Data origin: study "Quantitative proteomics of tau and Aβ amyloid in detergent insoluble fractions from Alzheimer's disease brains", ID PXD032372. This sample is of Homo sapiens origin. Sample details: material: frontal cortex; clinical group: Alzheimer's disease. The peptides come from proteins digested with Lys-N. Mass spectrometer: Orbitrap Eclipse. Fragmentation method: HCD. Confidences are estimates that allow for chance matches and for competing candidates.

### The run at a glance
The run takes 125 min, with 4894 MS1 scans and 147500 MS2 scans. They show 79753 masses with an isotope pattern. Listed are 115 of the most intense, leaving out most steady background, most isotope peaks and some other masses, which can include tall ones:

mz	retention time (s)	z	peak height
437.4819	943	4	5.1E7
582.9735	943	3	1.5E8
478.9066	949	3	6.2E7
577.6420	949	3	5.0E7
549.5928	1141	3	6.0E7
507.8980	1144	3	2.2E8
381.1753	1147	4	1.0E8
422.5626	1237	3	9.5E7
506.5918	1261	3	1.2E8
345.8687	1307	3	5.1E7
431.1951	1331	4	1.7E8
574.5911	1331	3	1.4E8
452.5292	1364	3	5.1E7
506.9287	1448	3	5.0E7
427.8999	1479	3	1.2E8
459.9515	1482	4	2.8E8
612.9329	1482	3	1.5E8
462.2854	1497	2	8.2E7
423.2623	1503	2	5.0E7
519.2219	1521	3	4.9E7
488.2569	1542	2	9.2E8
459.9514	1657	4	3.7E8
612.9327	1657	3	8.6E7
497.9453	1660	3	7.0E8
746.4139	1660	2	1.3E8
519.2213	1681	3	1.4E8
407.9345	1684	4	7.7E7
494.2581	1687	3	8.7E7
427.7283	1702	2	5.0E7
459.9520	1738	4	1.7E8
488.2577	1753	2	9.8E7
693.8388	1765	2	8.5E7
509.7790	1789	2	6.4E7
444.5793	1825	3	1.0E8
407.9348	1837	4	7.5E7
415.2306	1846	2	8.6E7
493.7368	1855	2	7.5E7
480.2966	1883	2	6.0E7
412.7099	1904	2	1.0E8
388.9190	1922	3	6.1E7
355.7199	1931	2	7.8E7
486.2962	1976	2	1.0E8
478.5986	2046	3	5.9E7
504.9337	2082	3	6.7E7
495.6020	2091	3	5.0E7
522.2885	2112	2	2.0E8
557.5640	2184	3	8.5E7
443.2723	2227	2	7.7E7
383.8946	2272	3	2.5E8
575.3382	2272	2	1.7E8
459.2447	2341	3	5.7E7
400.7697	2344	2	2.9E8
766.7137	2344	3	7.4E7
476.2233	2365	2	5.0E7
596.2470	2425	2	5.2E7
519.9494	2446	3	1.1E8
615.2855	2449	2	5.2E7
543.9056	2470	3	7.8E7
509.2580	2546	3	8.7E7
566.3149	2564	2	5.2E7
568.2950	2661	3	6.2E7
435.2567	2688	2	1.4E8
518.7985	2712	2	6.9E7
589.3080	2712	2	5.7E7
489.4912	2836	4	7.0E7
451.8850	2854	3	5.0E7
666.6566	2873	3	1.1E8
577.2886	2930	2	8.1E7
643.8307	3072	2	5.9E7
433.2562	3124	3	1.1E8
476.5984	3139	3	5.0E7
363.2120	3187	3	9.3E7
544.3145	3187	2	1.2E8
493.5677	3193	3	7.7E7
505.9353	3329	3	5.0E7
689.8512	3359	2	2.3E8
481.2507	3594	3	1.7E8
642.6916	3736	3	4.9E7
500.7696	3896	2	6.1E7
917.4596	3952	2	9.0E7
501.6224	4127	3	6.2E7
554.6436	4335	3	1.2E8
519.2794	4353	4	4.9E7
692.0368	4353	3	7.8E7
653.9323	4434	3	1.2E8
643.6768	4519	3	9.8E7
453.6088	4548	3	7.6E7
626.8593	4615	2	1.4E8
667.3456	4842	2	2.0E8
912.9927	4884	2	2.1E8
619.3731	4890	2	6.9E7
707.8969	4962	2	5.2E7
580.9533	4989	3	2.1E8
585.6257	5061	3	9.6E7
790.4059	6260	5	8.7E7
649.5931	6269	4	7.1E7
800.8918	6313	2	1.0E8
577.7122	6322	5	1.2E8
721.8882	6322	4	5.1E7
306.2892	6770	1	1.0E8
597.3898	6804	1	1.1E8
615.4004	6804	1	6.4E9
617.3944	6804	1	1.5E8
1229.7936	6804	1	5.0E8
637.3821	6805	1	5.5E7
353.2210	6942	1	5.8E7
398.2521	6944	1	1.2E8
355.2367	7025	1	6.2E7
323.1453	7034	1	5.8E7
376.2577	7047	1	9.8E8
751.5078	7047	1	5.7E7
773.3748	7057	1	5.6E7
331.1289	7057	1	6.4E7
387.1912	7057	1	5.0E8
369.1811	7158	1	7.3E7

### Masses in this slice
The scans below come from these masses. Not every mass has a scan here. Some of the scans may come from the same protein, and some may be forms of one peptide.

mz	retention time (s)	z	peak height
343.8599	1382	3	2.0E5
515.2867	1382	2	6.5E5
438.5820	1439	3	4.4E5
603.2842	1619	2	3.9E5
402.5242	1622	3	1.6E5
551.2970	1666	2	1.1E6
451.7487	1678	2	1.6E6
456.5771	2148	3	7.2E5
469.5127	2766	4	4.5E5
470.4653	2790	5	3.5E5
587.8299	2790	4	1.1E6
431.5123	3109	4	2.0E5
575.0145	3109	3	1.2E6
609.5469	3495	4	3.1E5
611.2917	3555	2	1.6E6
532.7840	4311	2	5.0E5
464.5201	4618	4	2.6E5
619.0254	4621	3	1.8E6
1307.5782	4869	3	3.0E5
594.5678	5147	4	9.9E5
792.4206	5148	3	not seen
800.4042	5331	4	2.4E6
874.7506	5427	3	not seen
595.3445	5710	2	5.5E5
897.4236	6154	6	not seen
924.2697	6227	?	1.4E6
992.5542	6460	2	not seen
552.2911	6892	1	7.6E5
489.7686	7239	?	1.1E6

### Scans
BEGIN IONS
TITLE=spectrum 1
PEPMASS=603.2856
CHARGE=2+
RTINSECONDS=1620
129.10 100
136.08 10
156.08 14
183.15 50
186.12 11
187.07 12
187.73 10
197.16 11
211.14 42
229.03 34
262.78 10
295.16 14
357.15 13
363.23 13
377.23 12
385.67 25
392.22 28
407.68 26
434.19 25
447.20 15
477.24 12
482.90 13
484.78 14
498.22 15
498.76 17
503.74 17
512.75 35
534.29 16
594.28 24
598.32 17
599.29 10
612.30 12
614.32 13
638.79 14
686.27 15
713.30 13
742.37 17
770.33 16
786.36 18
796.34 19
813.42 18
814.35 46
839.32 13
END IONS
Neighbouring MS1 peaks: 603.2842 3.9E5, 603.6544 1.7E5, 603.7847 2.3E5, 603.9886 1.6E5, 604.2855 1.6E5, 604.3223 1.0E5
Assignments: y2+ 295.16; y3+ 392.22; b2+ 186.12; b6+ 713.30; b6++ 357.15; b7+ 814.35; b7++ 407.68; b9++ 512.75; b7-H2O+ 796.34; b8-H2O++ 447.20; b9-H2O++ 503.74; a7+ 786.36; precursor-H2O++ 594.28; Y immonium 136.08
Candidate: KGETC(+57.02)HTPLY [good]

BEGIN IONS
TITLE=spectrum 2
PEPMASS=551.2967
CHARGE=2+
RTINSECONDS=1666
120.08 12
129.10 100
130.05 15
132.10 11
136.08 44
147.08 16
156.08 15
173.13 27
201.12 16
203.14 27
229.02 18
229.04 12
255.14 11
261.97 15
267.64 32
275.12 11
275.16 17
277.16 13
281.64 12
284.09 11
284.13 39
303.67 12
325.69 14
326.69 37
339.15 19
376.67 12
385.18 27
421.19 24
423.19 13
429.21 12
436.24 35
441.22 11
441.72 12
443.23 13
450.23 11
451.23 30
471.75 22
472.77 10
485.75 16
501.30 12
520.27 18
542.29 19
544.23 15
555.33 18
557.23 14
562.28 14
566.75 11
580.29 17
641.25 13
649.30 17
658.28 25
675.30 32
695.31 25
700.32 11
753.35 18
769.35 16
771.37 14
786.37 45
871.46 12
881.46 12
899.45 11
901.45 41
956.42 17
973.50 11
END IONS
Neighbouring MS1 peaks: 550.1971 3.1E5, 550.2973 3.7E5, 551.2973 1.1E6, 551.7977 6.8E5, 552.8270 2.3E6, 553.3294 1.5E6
Assignments: y1+ 132.10; y2+ 203.14; y9+ 973.50; b4+ 429.21; b5+ 544.23; b6+ 658.28; b7+ 786.37; b8+ 899.45; b8++ 450.23; b9++ 485.75; y8-NH3++ 443.23; b6-NH3+ 641.25; b7-NH3+ 769.35; b7-NH3++ 385.18; b8-H2O+ 881.46; b8-H2O++ 441.22; b8-NH3++ 441.72; a8+ 871.46; precursor-H2O++ 542.29
Candidate: KANDDNKIAL [firm]

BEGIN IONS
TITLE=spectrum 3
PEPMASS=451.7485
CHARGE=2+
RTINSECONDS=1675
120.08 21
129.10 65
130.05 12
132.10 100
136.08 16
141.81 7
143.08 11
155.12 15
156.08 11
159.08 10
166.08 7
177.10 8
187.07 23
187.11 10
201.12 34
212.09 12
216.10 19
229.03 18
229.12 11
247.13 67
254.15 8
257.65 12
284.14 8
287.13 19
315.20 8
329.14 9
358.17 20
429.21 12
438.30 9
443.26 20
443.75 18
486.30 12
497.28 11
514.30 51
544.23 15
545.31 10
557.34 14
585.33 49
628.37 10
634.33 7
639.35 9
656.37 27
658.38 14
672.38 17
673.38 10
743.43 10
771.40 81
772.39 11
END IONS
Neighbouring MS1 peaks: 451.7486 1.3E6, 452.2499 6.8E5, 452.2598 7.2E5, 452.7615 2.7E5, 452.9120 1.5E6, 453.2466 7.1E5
Assignments: y1+ 132.10; y2+ 247.13; b3+ 315.20; b4+ 443.26; b5+ 514.30; b5++ 257.65; b6+ 585.33; b7+ 656.37; b8+ 771.40; y2-H2O+ 229.12; b7-NH3+ 639.35; a5+ 486.30; a6+ 557.34; a7+ 628.37; internal-AA 143.08; internal-AD-CO 159.08; internal-AD 187.07; internal-VS 187.11; internal-SQ 216.10; internal-SQA 287.13; internal-AAAD 329.14; internal-SQAA 358.17
Candidate: KVSQAAADL [firm]

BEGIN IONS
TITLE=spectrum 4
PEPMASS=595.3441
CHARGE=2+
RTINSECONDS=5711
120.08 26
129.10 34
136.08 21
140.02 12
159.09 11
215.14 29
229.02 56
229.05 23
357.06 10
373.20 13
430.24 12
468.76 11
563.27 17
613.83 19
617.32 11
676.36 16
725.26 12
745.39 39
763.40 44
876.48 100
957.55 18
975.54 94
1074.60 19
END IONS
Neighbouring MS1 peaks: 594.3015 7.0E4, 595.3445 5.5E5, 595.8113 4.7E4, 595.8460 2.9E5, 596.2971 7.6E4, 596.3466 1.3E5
Assignments: y2+ 215.14; b5+ 563.27; b6+ 676.36; b7+ 763.40; b8+ 876.48; b9+ 975.54; b10+ 1074.60; b4-H2O+ 430.24; b7-H2O+ 745.39; b7-H2O++ 373.20; b9-H2O+ 957.55; F immonium 120.08
Candidate: KATFDISLVVP [firm]

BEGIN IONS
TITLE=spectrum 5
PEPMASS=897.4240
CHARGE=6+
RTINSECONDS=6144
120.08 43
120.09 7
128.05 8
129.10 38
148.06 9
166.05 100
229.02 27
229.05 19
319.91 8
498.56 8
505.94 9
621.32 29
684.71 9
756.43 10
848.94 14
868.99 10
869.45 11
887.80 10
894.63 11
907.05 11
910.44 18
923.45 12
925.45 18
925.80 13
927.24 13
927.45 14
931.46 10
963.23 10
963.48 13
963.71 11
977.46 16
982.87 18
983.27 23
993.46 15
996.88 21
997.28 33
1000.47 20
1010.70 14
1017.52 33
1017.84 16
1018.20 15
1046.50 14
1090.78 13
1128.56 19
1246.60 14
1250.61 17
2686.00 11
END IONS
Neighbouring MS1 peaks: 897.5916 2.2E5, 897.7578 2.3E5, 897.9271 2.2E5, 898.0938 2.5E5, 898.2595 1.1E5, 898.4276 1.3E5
Assignments: -
Candidate: no reliable match

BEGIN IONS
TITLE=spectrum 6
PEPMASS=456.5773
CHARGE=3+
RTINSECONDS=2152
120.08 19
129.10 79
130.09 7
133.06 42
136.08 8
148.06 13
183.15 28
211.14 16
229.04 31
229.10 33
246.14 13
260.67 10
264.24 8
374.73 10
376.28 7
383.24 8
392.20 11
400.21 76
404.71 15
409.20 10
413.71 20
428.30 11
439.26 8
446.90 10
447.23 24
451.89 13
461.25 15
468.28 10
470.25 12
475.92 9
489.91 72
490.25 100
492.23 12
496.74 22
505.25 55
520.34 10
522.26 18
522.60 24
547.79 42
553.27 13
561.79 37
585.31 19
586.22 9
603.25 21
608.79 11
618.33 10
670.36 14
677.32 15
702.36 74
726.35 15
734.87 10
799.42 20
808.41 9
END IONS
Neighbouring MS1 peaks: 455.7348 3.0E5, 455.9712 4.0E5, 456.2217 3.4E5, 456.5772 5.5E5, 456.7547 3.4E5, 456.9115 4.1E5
Assignments: y1+ 133.06; y2+ 246.14; y6++ 383.24; b5+ 603.25; b8++ 505.25; b9++ 561.79; b10++ 618.33; y6-NH3++ 374.73; b5-NH3+ 586.22; b8-NH3++ 496.74; b9-NH3++ 553.27
Candidate: KC(+57.02)QADIRHILN [good]

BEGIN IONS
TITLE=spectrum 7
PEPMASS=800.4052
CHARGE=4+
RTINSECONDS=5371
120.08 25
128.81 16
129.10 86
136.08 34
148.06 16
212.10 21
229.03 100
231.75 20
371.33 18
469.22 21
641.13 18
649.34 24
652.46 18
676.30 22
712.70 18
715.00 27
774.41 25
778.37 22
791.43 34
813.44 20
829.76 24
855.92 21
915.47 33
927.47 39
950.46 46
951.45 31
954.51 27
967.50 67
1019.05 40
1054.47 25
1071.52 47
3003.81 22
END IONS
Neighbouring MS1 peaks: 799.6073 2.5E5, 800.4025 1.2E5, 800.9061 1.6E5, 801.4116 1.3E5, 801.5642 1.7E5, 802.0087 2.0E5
Assignments: -
Candidate: unassigned

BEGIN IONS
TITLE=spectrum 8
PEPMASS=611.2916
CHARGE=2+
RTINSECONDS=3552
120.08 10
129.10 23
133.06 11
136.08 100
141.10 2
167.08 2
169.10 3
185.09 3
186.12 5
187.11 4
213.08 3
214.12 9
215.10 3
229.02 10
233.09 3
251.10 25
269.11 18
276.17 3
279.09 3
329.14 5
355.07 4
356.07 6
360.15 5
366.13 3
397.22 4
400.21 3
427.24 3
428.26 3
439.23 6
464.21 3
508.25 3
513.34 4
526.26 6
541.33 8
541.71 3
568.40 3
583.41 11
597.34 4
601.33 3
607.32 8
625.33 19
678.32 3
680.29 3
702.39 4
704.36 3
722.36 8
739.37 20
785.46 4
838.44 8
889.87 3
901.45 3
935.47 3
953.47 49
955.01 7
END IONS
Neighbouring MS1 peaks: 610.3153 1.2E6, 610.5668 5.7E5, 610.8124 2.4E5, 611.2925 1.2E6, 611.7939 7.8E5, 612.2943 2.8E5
Assignments: y2+ 269.11; b2+ 276.17; b3+ 439.23; b4+ 526.26; b5+ 625.33; b6+ 739.37; b7+ 838.44; b8+ 953.47; y2-H2O+ 251.10; y3-H2O+ 366.13; b4-H2O+ 508.25; b5-H2O+ 607.32; a5+ 597.34; internal-SV-H2O 169.10; internal-VN-CO 186.12; internal-SV 187.11; internal-VN 214.12; internal-VD 215.10; internal-DY 279.09; internal-SVNV 400.21; internal-YSVN 464.21; F immonium 120.08; Y immonium 136.08
Candidate: KFYSVNVDYS [firm]

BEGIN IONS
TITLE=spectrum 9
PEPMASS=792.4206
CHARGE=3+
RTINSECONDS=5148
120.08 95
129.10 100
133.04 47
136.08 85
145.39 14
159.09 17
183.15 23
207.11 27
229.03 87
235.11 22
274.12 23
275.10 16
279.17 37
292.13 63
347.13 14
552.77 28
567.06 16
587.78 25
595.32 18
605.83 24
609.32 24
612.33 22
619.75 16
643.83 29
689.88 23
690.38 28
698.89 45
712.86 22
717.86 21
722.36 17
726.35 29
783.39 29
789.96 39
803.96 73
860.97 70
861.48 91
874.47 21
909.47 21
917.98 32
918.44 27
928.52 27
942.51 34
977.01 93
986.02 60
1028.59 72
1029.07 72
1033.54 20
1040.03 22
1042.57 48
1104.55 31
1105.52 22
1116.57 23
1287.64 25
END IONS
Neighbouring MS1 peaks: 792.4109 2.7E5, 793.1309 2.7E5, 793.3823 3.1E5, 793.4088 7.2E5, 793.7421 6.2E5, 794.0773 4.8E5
Assignments: y2+ 292.13; b10++ 605.83; b12++ 698.89; b14++ 803.96; b15++ 860.97; b16++ 942.51; b17++ 986.02; b18++ 1042.57; y2-H2O+ 274.12; b12-H2O++ 689.88; b17-H2O++ 977.01; F immonium 120.08; C(cam) immonium 133.04; Y immonium 136.08; b12-H2O++ 13C 690.38; b15++ 13C 861.48
Candidate: KRPFERLPADVSPINYSLC(+57.02)L [good]

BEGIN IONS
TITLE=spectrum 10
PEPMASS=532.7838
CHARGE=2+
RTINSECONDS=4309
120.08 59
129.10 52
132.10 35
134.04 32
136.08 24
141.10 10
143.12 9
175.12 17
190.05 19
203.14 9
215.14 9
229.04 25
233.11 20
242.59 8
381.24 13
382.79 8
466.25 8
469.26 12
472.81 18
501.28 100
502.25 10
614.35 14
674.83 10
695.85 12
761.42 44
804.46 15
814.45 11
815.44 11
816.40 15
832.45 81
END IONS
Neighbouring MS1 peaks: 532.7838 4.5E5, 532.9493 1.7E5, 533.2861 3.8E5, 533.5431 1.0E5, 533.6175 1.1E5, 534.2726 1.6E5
Assignments: y1+ 134.04; y2+ 233.11; b6+ 614.35; b7+ 761.42; b8+ 832.45; b8-H2O+ 814.45; a8+ 804.46; F immonium 120.08; b8-H2O+ 13C 815.44
Candidate: KLSVEGFAVD [good]

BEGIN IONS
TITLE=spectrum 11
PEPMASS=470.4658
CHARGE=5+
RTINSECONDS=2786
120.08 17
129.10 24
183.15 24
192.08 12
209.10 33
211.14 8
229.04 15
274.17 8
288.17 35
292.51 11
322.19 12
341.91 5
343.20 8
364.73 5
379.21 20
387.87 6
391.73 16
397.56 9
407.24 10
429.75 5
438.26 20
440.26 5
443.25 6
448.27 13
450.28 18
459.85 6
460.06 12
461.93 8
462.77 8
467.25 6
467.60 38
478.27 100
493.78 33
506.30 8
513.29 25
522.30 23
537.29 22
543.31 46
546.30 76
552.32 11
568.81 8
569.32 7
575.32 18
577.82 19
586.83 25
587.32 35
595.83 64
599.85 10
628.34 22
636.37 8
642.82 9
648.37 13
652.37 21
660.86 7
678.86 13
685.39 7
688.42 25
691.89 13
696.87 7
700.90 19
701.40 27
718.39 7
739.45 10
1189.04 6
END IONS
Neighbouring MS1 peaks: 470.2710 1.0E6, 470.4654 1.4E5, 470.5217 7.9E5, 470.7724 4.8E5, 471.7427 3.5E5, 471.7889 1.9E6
Assignments: y8++ 462.77; y9++ 513.29; y10++ 577.82; y11++ 628.34; y12++ 678.86; b6+ 685.39; b6++ 343.20; b7++ 391.73; b8++ 448.27; y10-H2O++ 568.81; y13-H2O++ 718.39
Candidate: KARLTDPIPTTETSIAPRQRP [good]

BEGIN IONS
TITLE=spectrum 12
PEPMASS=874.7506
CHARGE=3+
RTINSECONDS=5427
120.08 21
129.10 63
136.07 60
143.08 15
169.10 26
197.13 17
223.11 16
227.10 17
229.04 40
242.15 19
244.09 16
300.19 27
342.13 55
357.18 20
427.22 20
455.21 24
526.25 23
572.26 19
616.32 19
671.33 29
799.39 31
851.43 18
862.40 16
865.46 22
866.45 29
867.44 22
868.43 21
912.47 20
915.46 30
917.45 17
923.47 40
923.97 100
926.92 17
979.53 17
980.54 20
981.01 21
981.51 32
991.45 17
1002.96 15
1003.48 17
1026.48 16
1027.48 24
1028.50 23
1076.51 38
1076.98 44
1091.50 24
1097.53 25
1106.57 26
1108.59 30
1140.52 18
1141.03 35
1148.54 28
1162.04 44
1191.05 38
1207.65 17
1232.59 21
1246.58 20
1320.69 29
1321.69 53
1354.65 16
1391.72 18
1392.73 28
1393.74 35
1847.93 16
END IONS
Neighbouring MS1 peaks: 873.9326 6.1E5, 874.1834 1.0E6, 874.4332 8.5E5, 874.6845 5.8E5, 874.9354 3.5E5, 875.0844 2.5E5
Assignments: y3+ 300.19; y17++ 1002.96; y18++ 1076.51; y19++ 1140.52; y20++ 1191.05; b2+ 143.08; b3+ 242.15; b19++ 1097.53; b20++ 1162.04; y5-H2O+ 526.25; F immonium 120.08
Candidate: AAVTQFEATDARRAFPC(+57.02)WDEPAI [good]

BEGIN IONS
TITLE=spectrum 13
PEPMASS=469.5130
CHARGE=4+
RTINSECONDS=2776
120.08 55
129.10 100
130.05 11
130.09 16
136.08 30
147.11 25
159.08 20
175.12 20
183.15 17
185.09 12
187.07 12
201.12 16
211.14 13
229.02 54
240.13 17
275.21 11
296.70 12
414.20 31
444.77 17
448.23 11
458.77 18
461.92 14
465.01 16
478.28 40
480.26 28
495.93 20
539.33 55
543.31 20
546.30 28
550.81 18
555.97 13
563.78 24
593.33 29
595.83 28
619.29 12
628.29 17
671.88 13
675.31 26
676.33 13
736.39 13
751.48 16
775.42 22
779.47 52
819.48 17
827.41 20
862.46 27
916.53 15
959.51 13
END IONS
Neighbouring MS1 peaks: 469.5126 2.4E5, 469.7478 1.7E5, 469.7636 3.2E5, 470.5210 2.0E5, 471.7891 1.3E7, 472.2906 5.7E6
Assignments: y1+ 147.11; y2+ 275.21; y6+ 775.42; y7+ 862.46; y8+ 959.51; y8++ 480.26; y15+++ 593.33; b2+ 211.14; b7+ 779.47; b8+ 916.53; b8++ 458.77; b10++ 550.81; b12++ 671.88; b13++ 736.39; y1-H2O+ 129.10; y1-NH3+ 130.09; a2+ 183.15; a7+ 751.48; precursor-H2O++++ 465.01
Candidate: PLARDLLHPSLEEEKK [firm]

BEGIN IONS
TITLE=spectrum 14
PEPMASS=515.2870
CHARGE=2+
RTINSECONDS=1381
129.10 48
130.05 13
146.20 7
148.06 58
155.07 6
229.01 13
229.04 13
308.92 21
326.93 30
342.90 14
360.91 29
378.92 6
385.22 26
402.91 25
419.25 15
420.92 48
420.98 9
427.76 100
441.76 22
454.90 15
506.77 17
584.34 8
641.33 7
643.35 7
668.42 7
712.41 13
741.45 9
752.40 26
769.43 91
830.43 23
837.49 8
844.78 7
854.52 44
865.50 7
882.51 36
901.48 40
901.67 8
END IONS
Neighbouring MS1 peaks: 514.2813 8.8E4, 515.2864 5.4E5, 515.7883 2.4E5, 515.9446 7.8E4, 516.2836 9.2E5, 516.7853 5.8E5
Assignments: y1+ 148.06; y8+ 830.43; y9+ 901.48; b7+ 712.41; b8+ 769.43; b8++ 385.22; b9+ 882.51; b9++ 441.76; y1-H2O+ 130.05; b8-NH3+ 752.40; a9+ 854.52; precursor-NH3++ 506.77
Candidate: KALRDAGGIE [firm]

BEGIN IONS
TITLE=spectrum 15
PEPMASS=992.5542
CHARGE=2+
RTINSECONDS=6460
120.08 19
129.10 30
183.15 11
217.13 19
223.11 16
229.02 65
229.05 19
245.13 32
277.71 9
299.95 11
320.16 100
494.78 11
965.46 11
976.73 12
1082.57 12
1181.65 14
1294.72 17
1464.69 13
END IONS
Assignments: y2+ 223.11; y3+ 320.16; b10+ 1082.57; b12+ 1294.72; internal-PF-CO 217.13; internal-PF 245.13; F immonium 120.08
Candidate: KLPIDVTEGEVISLGLPFG [good]

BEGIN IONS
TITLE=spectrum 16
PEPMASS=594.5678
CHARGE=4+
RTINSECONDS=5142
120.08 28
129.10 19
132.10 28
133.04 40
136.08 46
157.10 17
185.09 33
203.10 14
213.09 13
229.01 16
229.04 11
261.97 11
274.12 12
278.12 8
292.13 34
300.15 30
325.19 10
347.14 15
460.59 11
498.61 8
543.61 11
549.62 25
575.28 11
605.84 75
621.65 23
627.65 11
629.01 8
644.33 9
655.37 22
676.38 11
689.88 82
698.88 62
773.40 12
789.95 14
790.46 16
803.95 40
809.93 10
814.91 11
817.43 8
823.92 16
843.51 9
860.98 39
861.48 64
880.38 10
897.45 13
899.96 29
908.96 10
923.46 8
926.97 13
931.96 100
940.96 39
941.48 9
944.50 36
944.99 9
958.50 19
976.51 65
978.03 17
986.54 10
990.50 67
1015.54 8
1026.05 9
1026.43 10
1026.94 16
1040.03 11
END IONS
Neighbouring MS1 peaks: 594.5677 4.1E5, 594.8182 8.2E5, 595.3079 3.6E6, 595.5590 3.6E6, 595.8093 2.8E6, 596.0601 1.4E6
Same neutral mass as scan 9, in a different charge state and at about the same time. The peaks in common include that scan's b10++, b12++, b14++, b15++ and y2+.
Assignments: y1+ 132.10; y2+ 292.13; b10++ 605.84; b11++ 655.37; b12++ 698.88; b13+++ 498.61; b14++ 803.95; b15++ 860.98; y2-H2O+ 274.12; b12-H2O++ 689.88; internal-PIN 325.19; internal-PINYS 575.28; F immonium 120.08; C(cam) immonium 133.04; Y immonium 136.08; b15++ 13C 861.48
Candidate: KRPFERLPADVSPINYSLC(+57.02)L [good]

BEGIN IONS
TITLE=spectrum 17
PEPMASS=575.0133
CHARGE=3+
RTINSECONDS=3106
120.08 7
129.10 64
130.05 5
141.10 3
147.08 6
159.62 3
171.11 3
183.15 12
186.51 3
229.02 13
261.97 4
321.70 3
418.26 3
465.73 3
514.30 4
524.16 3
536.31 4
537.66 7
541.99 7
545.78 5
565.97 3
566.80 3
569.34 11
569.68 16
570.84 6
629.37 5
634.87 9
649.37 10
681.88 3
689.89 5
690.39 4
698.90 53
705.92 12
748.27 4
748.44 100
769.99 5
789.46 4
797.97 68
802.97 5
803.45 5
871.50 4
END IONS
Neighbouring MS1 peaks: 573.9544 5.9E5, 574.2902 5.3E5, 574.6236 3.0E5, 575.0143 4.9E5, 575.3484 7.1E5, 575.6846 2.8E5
Assignments: y6+ 629.37; y8+ 871.50; y9++ 514.30; y10++ 570.84; y11++ 634.87; y12++ 698.90; y13++ 748.44; y14++ 797.97; y12-H2O++ 689.89; y12-NH3++ 690.39; y14-NH3++ 789.46; b7-NH3++ 418.26; precursor-NH3+++ 569.34; internal-GL 171.11; precursor-NH3+++ 13C 569.68
Candidate: KVVQQLRLEAGLNRV [firm]

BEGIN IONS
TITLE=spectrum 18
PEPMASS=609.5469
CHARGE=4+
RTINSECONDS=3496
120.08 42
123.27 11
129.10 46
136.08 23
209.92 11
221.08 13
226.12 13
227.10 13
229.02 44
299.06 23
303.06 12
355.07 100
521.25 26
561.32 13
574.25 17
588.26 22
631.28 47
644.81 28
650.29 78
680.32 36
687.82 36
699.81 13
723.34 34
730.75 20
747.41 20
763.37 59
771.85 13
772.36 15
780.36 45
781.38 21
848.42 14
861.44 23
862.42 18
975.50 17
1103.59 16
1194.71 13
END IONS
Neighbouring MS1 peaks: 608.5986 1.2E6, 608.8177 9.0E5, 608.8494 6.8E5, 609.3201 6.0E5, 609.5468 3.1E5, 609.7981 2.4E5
Assignments: y4+ 521.25; y5+ 650.29; y6+ 763.37; b12++ 631.28; b13++ 687.82; b14++ 723.34; b15++ 780.36; b5-H2O++ 226.12; b15-NH3++ 771.85
Candidate: KEGGPNPEHNSNLANILEVC(+57.02)RS [good]

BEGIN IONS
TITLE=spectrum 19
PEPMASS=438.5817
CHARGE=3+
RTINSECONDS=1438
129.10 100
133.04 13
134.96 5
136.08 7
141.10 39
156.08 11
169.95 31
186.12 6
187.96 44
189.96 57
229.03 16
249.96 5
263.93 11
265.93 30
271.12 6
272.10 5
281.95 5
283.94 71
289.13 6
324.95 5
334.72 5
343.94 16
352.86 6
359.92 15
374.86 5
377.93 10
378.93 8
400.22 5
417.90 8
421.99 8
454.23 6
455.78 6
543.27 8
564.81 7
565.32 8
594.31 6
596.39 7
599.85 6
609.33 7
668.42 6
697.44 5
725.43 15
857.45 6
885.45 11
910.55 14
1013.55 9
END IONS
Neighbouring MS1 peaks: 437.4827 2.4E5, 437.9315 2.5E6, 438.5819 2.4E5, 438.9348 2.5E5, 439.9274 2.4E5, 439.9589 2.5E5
Assignments: -
Candidate: no reliable match

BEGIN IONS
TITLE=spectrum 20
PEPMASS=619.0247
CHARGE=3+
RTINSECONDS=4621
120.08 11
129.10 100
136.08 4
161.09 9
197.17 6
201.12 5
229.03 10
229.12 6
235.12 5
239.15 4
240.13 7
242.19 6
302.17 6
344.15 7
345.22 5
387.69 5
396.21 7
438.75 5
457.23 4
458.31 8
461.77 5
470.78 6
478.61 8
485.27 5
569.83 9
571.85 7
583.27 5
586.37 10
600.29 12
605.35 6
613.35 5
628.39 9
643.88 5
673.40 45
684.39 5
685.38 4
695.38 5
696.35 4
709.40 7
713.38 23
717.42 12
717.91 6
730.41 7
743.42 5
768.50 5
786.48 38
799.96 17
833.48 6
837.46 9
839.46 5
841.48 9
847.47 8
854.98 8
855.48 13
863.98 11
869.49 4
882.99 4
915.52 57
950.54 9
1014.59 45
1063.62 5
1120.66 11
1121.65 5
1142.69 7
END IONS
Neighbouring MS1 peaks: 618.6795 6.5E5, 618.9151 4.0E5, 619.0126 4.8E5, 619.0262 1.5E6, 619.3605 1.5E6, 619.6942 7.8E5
Assignments: y3+ 345.22; y4+ 458.31; y5+ 586.37; y6+ 673.40; y7+ 786.48; y8+ 915.52; y9+ 1014.59; y10+ 1142.69; y10++ 571.85; y11++ 628.39; y13++ 743.42; y14++ 799.96; y15++ 863.98; b4+ 485.27; b5+ 600.29; b6+ 713.38; b7+ 841.48; b8++ 470.78; y15-H2O++ 854.98; b2-H2O+ 239.15; b2-NH3+ 240.13; b2-H2O++ 120.08; b5-NH3+ 583.27; b6-NH3+ 696.35; b8-H2O++ 461.77; precursor-NH3+++ 613.35; internal-LS 201.12; internal-LD 229.12; internal-LK 242.19; internal-LDD 344.15; internal-LDDL 457.23; y15-H2O++ 13C 855.48
Candidate: KQLDDLKVELSQLRVA [firm]

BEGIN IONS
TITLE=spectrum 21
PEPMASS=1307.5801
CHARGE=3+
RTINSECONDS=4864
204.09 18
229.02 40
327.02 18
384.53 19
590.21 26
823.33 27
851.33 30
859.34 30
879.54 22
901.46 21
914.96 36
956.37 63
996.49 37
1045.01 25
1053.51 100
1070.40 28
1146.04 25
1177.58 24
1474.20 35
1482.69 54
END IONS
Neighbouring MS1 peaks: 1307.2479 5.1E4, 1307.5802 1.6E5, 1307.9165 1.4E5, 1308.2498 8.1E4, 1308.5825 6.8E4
Assignments: y8+ 956.37; y9+ 1070.40; b18++ 914.96; b19++ 996.49; b20++ 1053.51; b28++ 1482.69; b20-NH3++ 1045.01; b28-NH3++ 1474.20; internal-PFDDD 590.21
Candidate: KSATTTPSGSPRTSQQNVYNPSEGSTWNPFDDDNFS selected as M+1 [tentative]

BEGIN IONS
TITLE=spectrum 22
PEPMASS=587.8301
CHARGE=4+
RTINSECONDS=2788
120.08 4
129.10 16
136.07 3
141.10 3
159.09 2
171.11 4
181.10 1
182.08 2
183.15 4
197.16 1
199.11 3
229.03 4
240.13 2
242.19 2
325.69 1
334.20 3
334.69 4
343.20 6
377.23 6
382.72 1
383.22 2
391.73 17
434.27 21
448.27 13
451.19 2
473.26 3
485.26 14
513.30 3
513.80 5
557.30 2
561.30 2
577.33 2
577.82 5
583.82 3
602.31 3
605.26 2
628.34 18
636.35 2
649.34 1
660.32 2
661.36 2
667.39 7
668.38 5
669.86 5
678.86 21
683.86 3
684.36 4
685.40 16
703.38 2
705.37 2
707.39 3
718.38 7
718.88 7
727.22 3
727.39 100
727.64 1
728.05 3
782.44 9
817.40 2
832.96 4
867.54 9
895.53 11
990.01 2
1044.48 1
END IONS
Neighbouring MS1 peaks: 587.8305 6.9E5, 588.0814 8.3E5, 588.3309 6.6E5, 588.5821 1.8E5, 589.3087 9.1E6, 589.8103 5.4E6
The same neutral mass as scan 11, in a different charge state and at about the same time. Shared peaks include that scan's b6+, b6++, b7++, b8++, y9++, y10++, y11++ and y12++.
Assignments: y9++ 513.30; y10++ 577.82; y11++ 628.34; y12++ 678.86; y13++ 727.39; y13+++ 485.26; b6+ 685.40; b6++ 343.20; b7+ 782.44; b7++ 391.73; b8+ 895.53; b8++ 448.27; y5-NH3+ 636.35; y6-NH3+ 707.39; y12-H2O++ 669.86; y13-H2O++ 718.38; y13-NH3++ 718.88; b6-H2O+ 667.39; b6-H2O++ 334.20; b6-NH3++ 334.69; b7-H2O++ 382.72; b7-NH3++ 383.22; a8+ 867.54; internal-PT-CO 171.11; internal-PT-H2O 181.10; internal-PT 199.11
Candidate: KARLTDPIPTTETSIAPRQRP [good]

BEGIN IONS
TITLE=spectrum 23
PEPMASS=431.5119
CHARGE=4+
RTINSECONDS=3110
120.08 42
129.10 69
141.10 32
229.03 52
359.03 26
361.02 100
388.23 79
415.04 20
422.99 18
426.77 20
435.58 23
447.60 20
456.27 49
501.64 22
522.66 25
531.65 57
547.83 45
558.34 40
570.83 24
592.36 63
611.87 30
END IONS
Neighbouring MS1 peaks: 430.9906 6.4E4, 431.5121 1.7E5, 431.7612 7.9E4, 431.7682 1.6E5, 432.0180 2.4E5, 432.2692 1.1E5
Assignments: y3+ 388.23; y5+ 558.34; y10++ 570.83; b7++ 426.77; b9++ 547.83; b11++ 611.87
Candidate: KVVQQLRLEAGLNRV [good]

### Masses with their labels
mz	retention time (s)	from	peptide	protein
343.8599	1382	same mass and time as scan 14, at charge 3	KALRDAGGIE	CTNND2
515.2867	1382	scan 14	KALRDAGGIE	CTNND2
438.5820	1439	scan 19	unassigned	-
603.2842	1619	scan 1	KGETC(+57.02)HTPLY	CNTNAP1
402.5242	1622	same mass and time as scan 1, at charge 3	KGETC(+57.02)HTPLY	CNTNAP1
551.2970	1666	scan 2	KANDDNKIAL	CTNND2
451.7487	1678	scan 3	KVSQAAADL	GNG5 (or a close relative)
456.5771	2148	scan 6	KC(+57.02)QADIRHILN	TACO1
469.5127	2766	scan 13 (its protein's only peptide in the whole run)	PLARDLLHPSLEEEKK	RPS27L (rests on one peptide)
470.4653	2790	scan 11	KARLTDPIPTTETSIAPRQRP	AAK1
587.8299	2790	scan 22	KARLTDPIPTTETSIAPRQRP	AAK1
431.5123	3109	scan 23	KVVQQLRLEAGLNRV	GNG5
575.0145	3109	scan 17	KVVQQLRLEAGLNRV	GNG5
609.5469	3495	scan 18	KEGGPNPEHNSNLANILEVC(+57.02)RS	TACO1
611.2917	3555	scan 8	KFYSVNVDYS	NDUFA4
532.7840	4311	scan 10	KLSVEGFAVD	NPEPPS
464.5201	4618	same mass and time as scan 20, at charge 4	KQLDDLKVELSQLRVA	RPL35
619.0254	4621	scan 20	KQLDDLKVELSQLRVA	RPL35
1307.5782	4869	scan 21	KSATTTPSGSPRTSQQNVYNPSEGSTWNPFDDDNFS selected as M+1 (uncertain)	AAK1, if the peptide is right
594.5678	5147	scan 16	KRPFERLPADVSPINYSLC(+57.02)L	NPEPPS
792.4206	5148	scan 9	KRPFERLPADVSPINYSLC(+57.02)L	NPEPPS
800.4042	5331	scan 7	unassigned	-
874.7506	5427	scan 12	AAVTQFEATDARRAFPC(+57.02)WDEPAI	NPEPPS
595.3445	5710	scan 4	KATFDISLVVP	NPEPPS (or a close relative)
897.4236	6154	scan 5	unassigned	-
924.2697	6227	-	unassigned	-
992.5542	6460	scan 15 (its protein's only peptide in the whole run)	KLPIDVTEGEVISLGLPFG	PTBP1 (rests on one peptide)
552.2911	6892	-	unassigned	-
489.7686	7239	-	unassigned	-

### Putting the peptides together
- Scans 2 and 14: 2 peptides of Catenin delta-2 (CTNND2, Q9UQB3). These scans cover residues 623-632 and 979-988 of its 1225 residues.
- Scans 3, 17 and 23: 2 peptides of Guanine nucleotide-binding protein G(I)/G(S)/G(O) subunit gamma-5 (GNG5, P63218). These scans cover residues 12-35 of its 68 residues. 1 of the peptides could also come from a close relative.
- Scans 4, 9, 10, 12 and 16: 4 peptides of Puromycin-sensitive aminopeptidase (NPEPPS, P55786). These scans cover residues 48-67, 174-207 and 853-862 of its 919 residues. 1 of the peptides could also come from a close relative.
- Scans 6 and 18: 2 peptides of Translational activator of cytochrome c oxidase 1 (TACO1, Q9BSH4). These scans cover residues 93-114 and 159-169 of its 297 residues.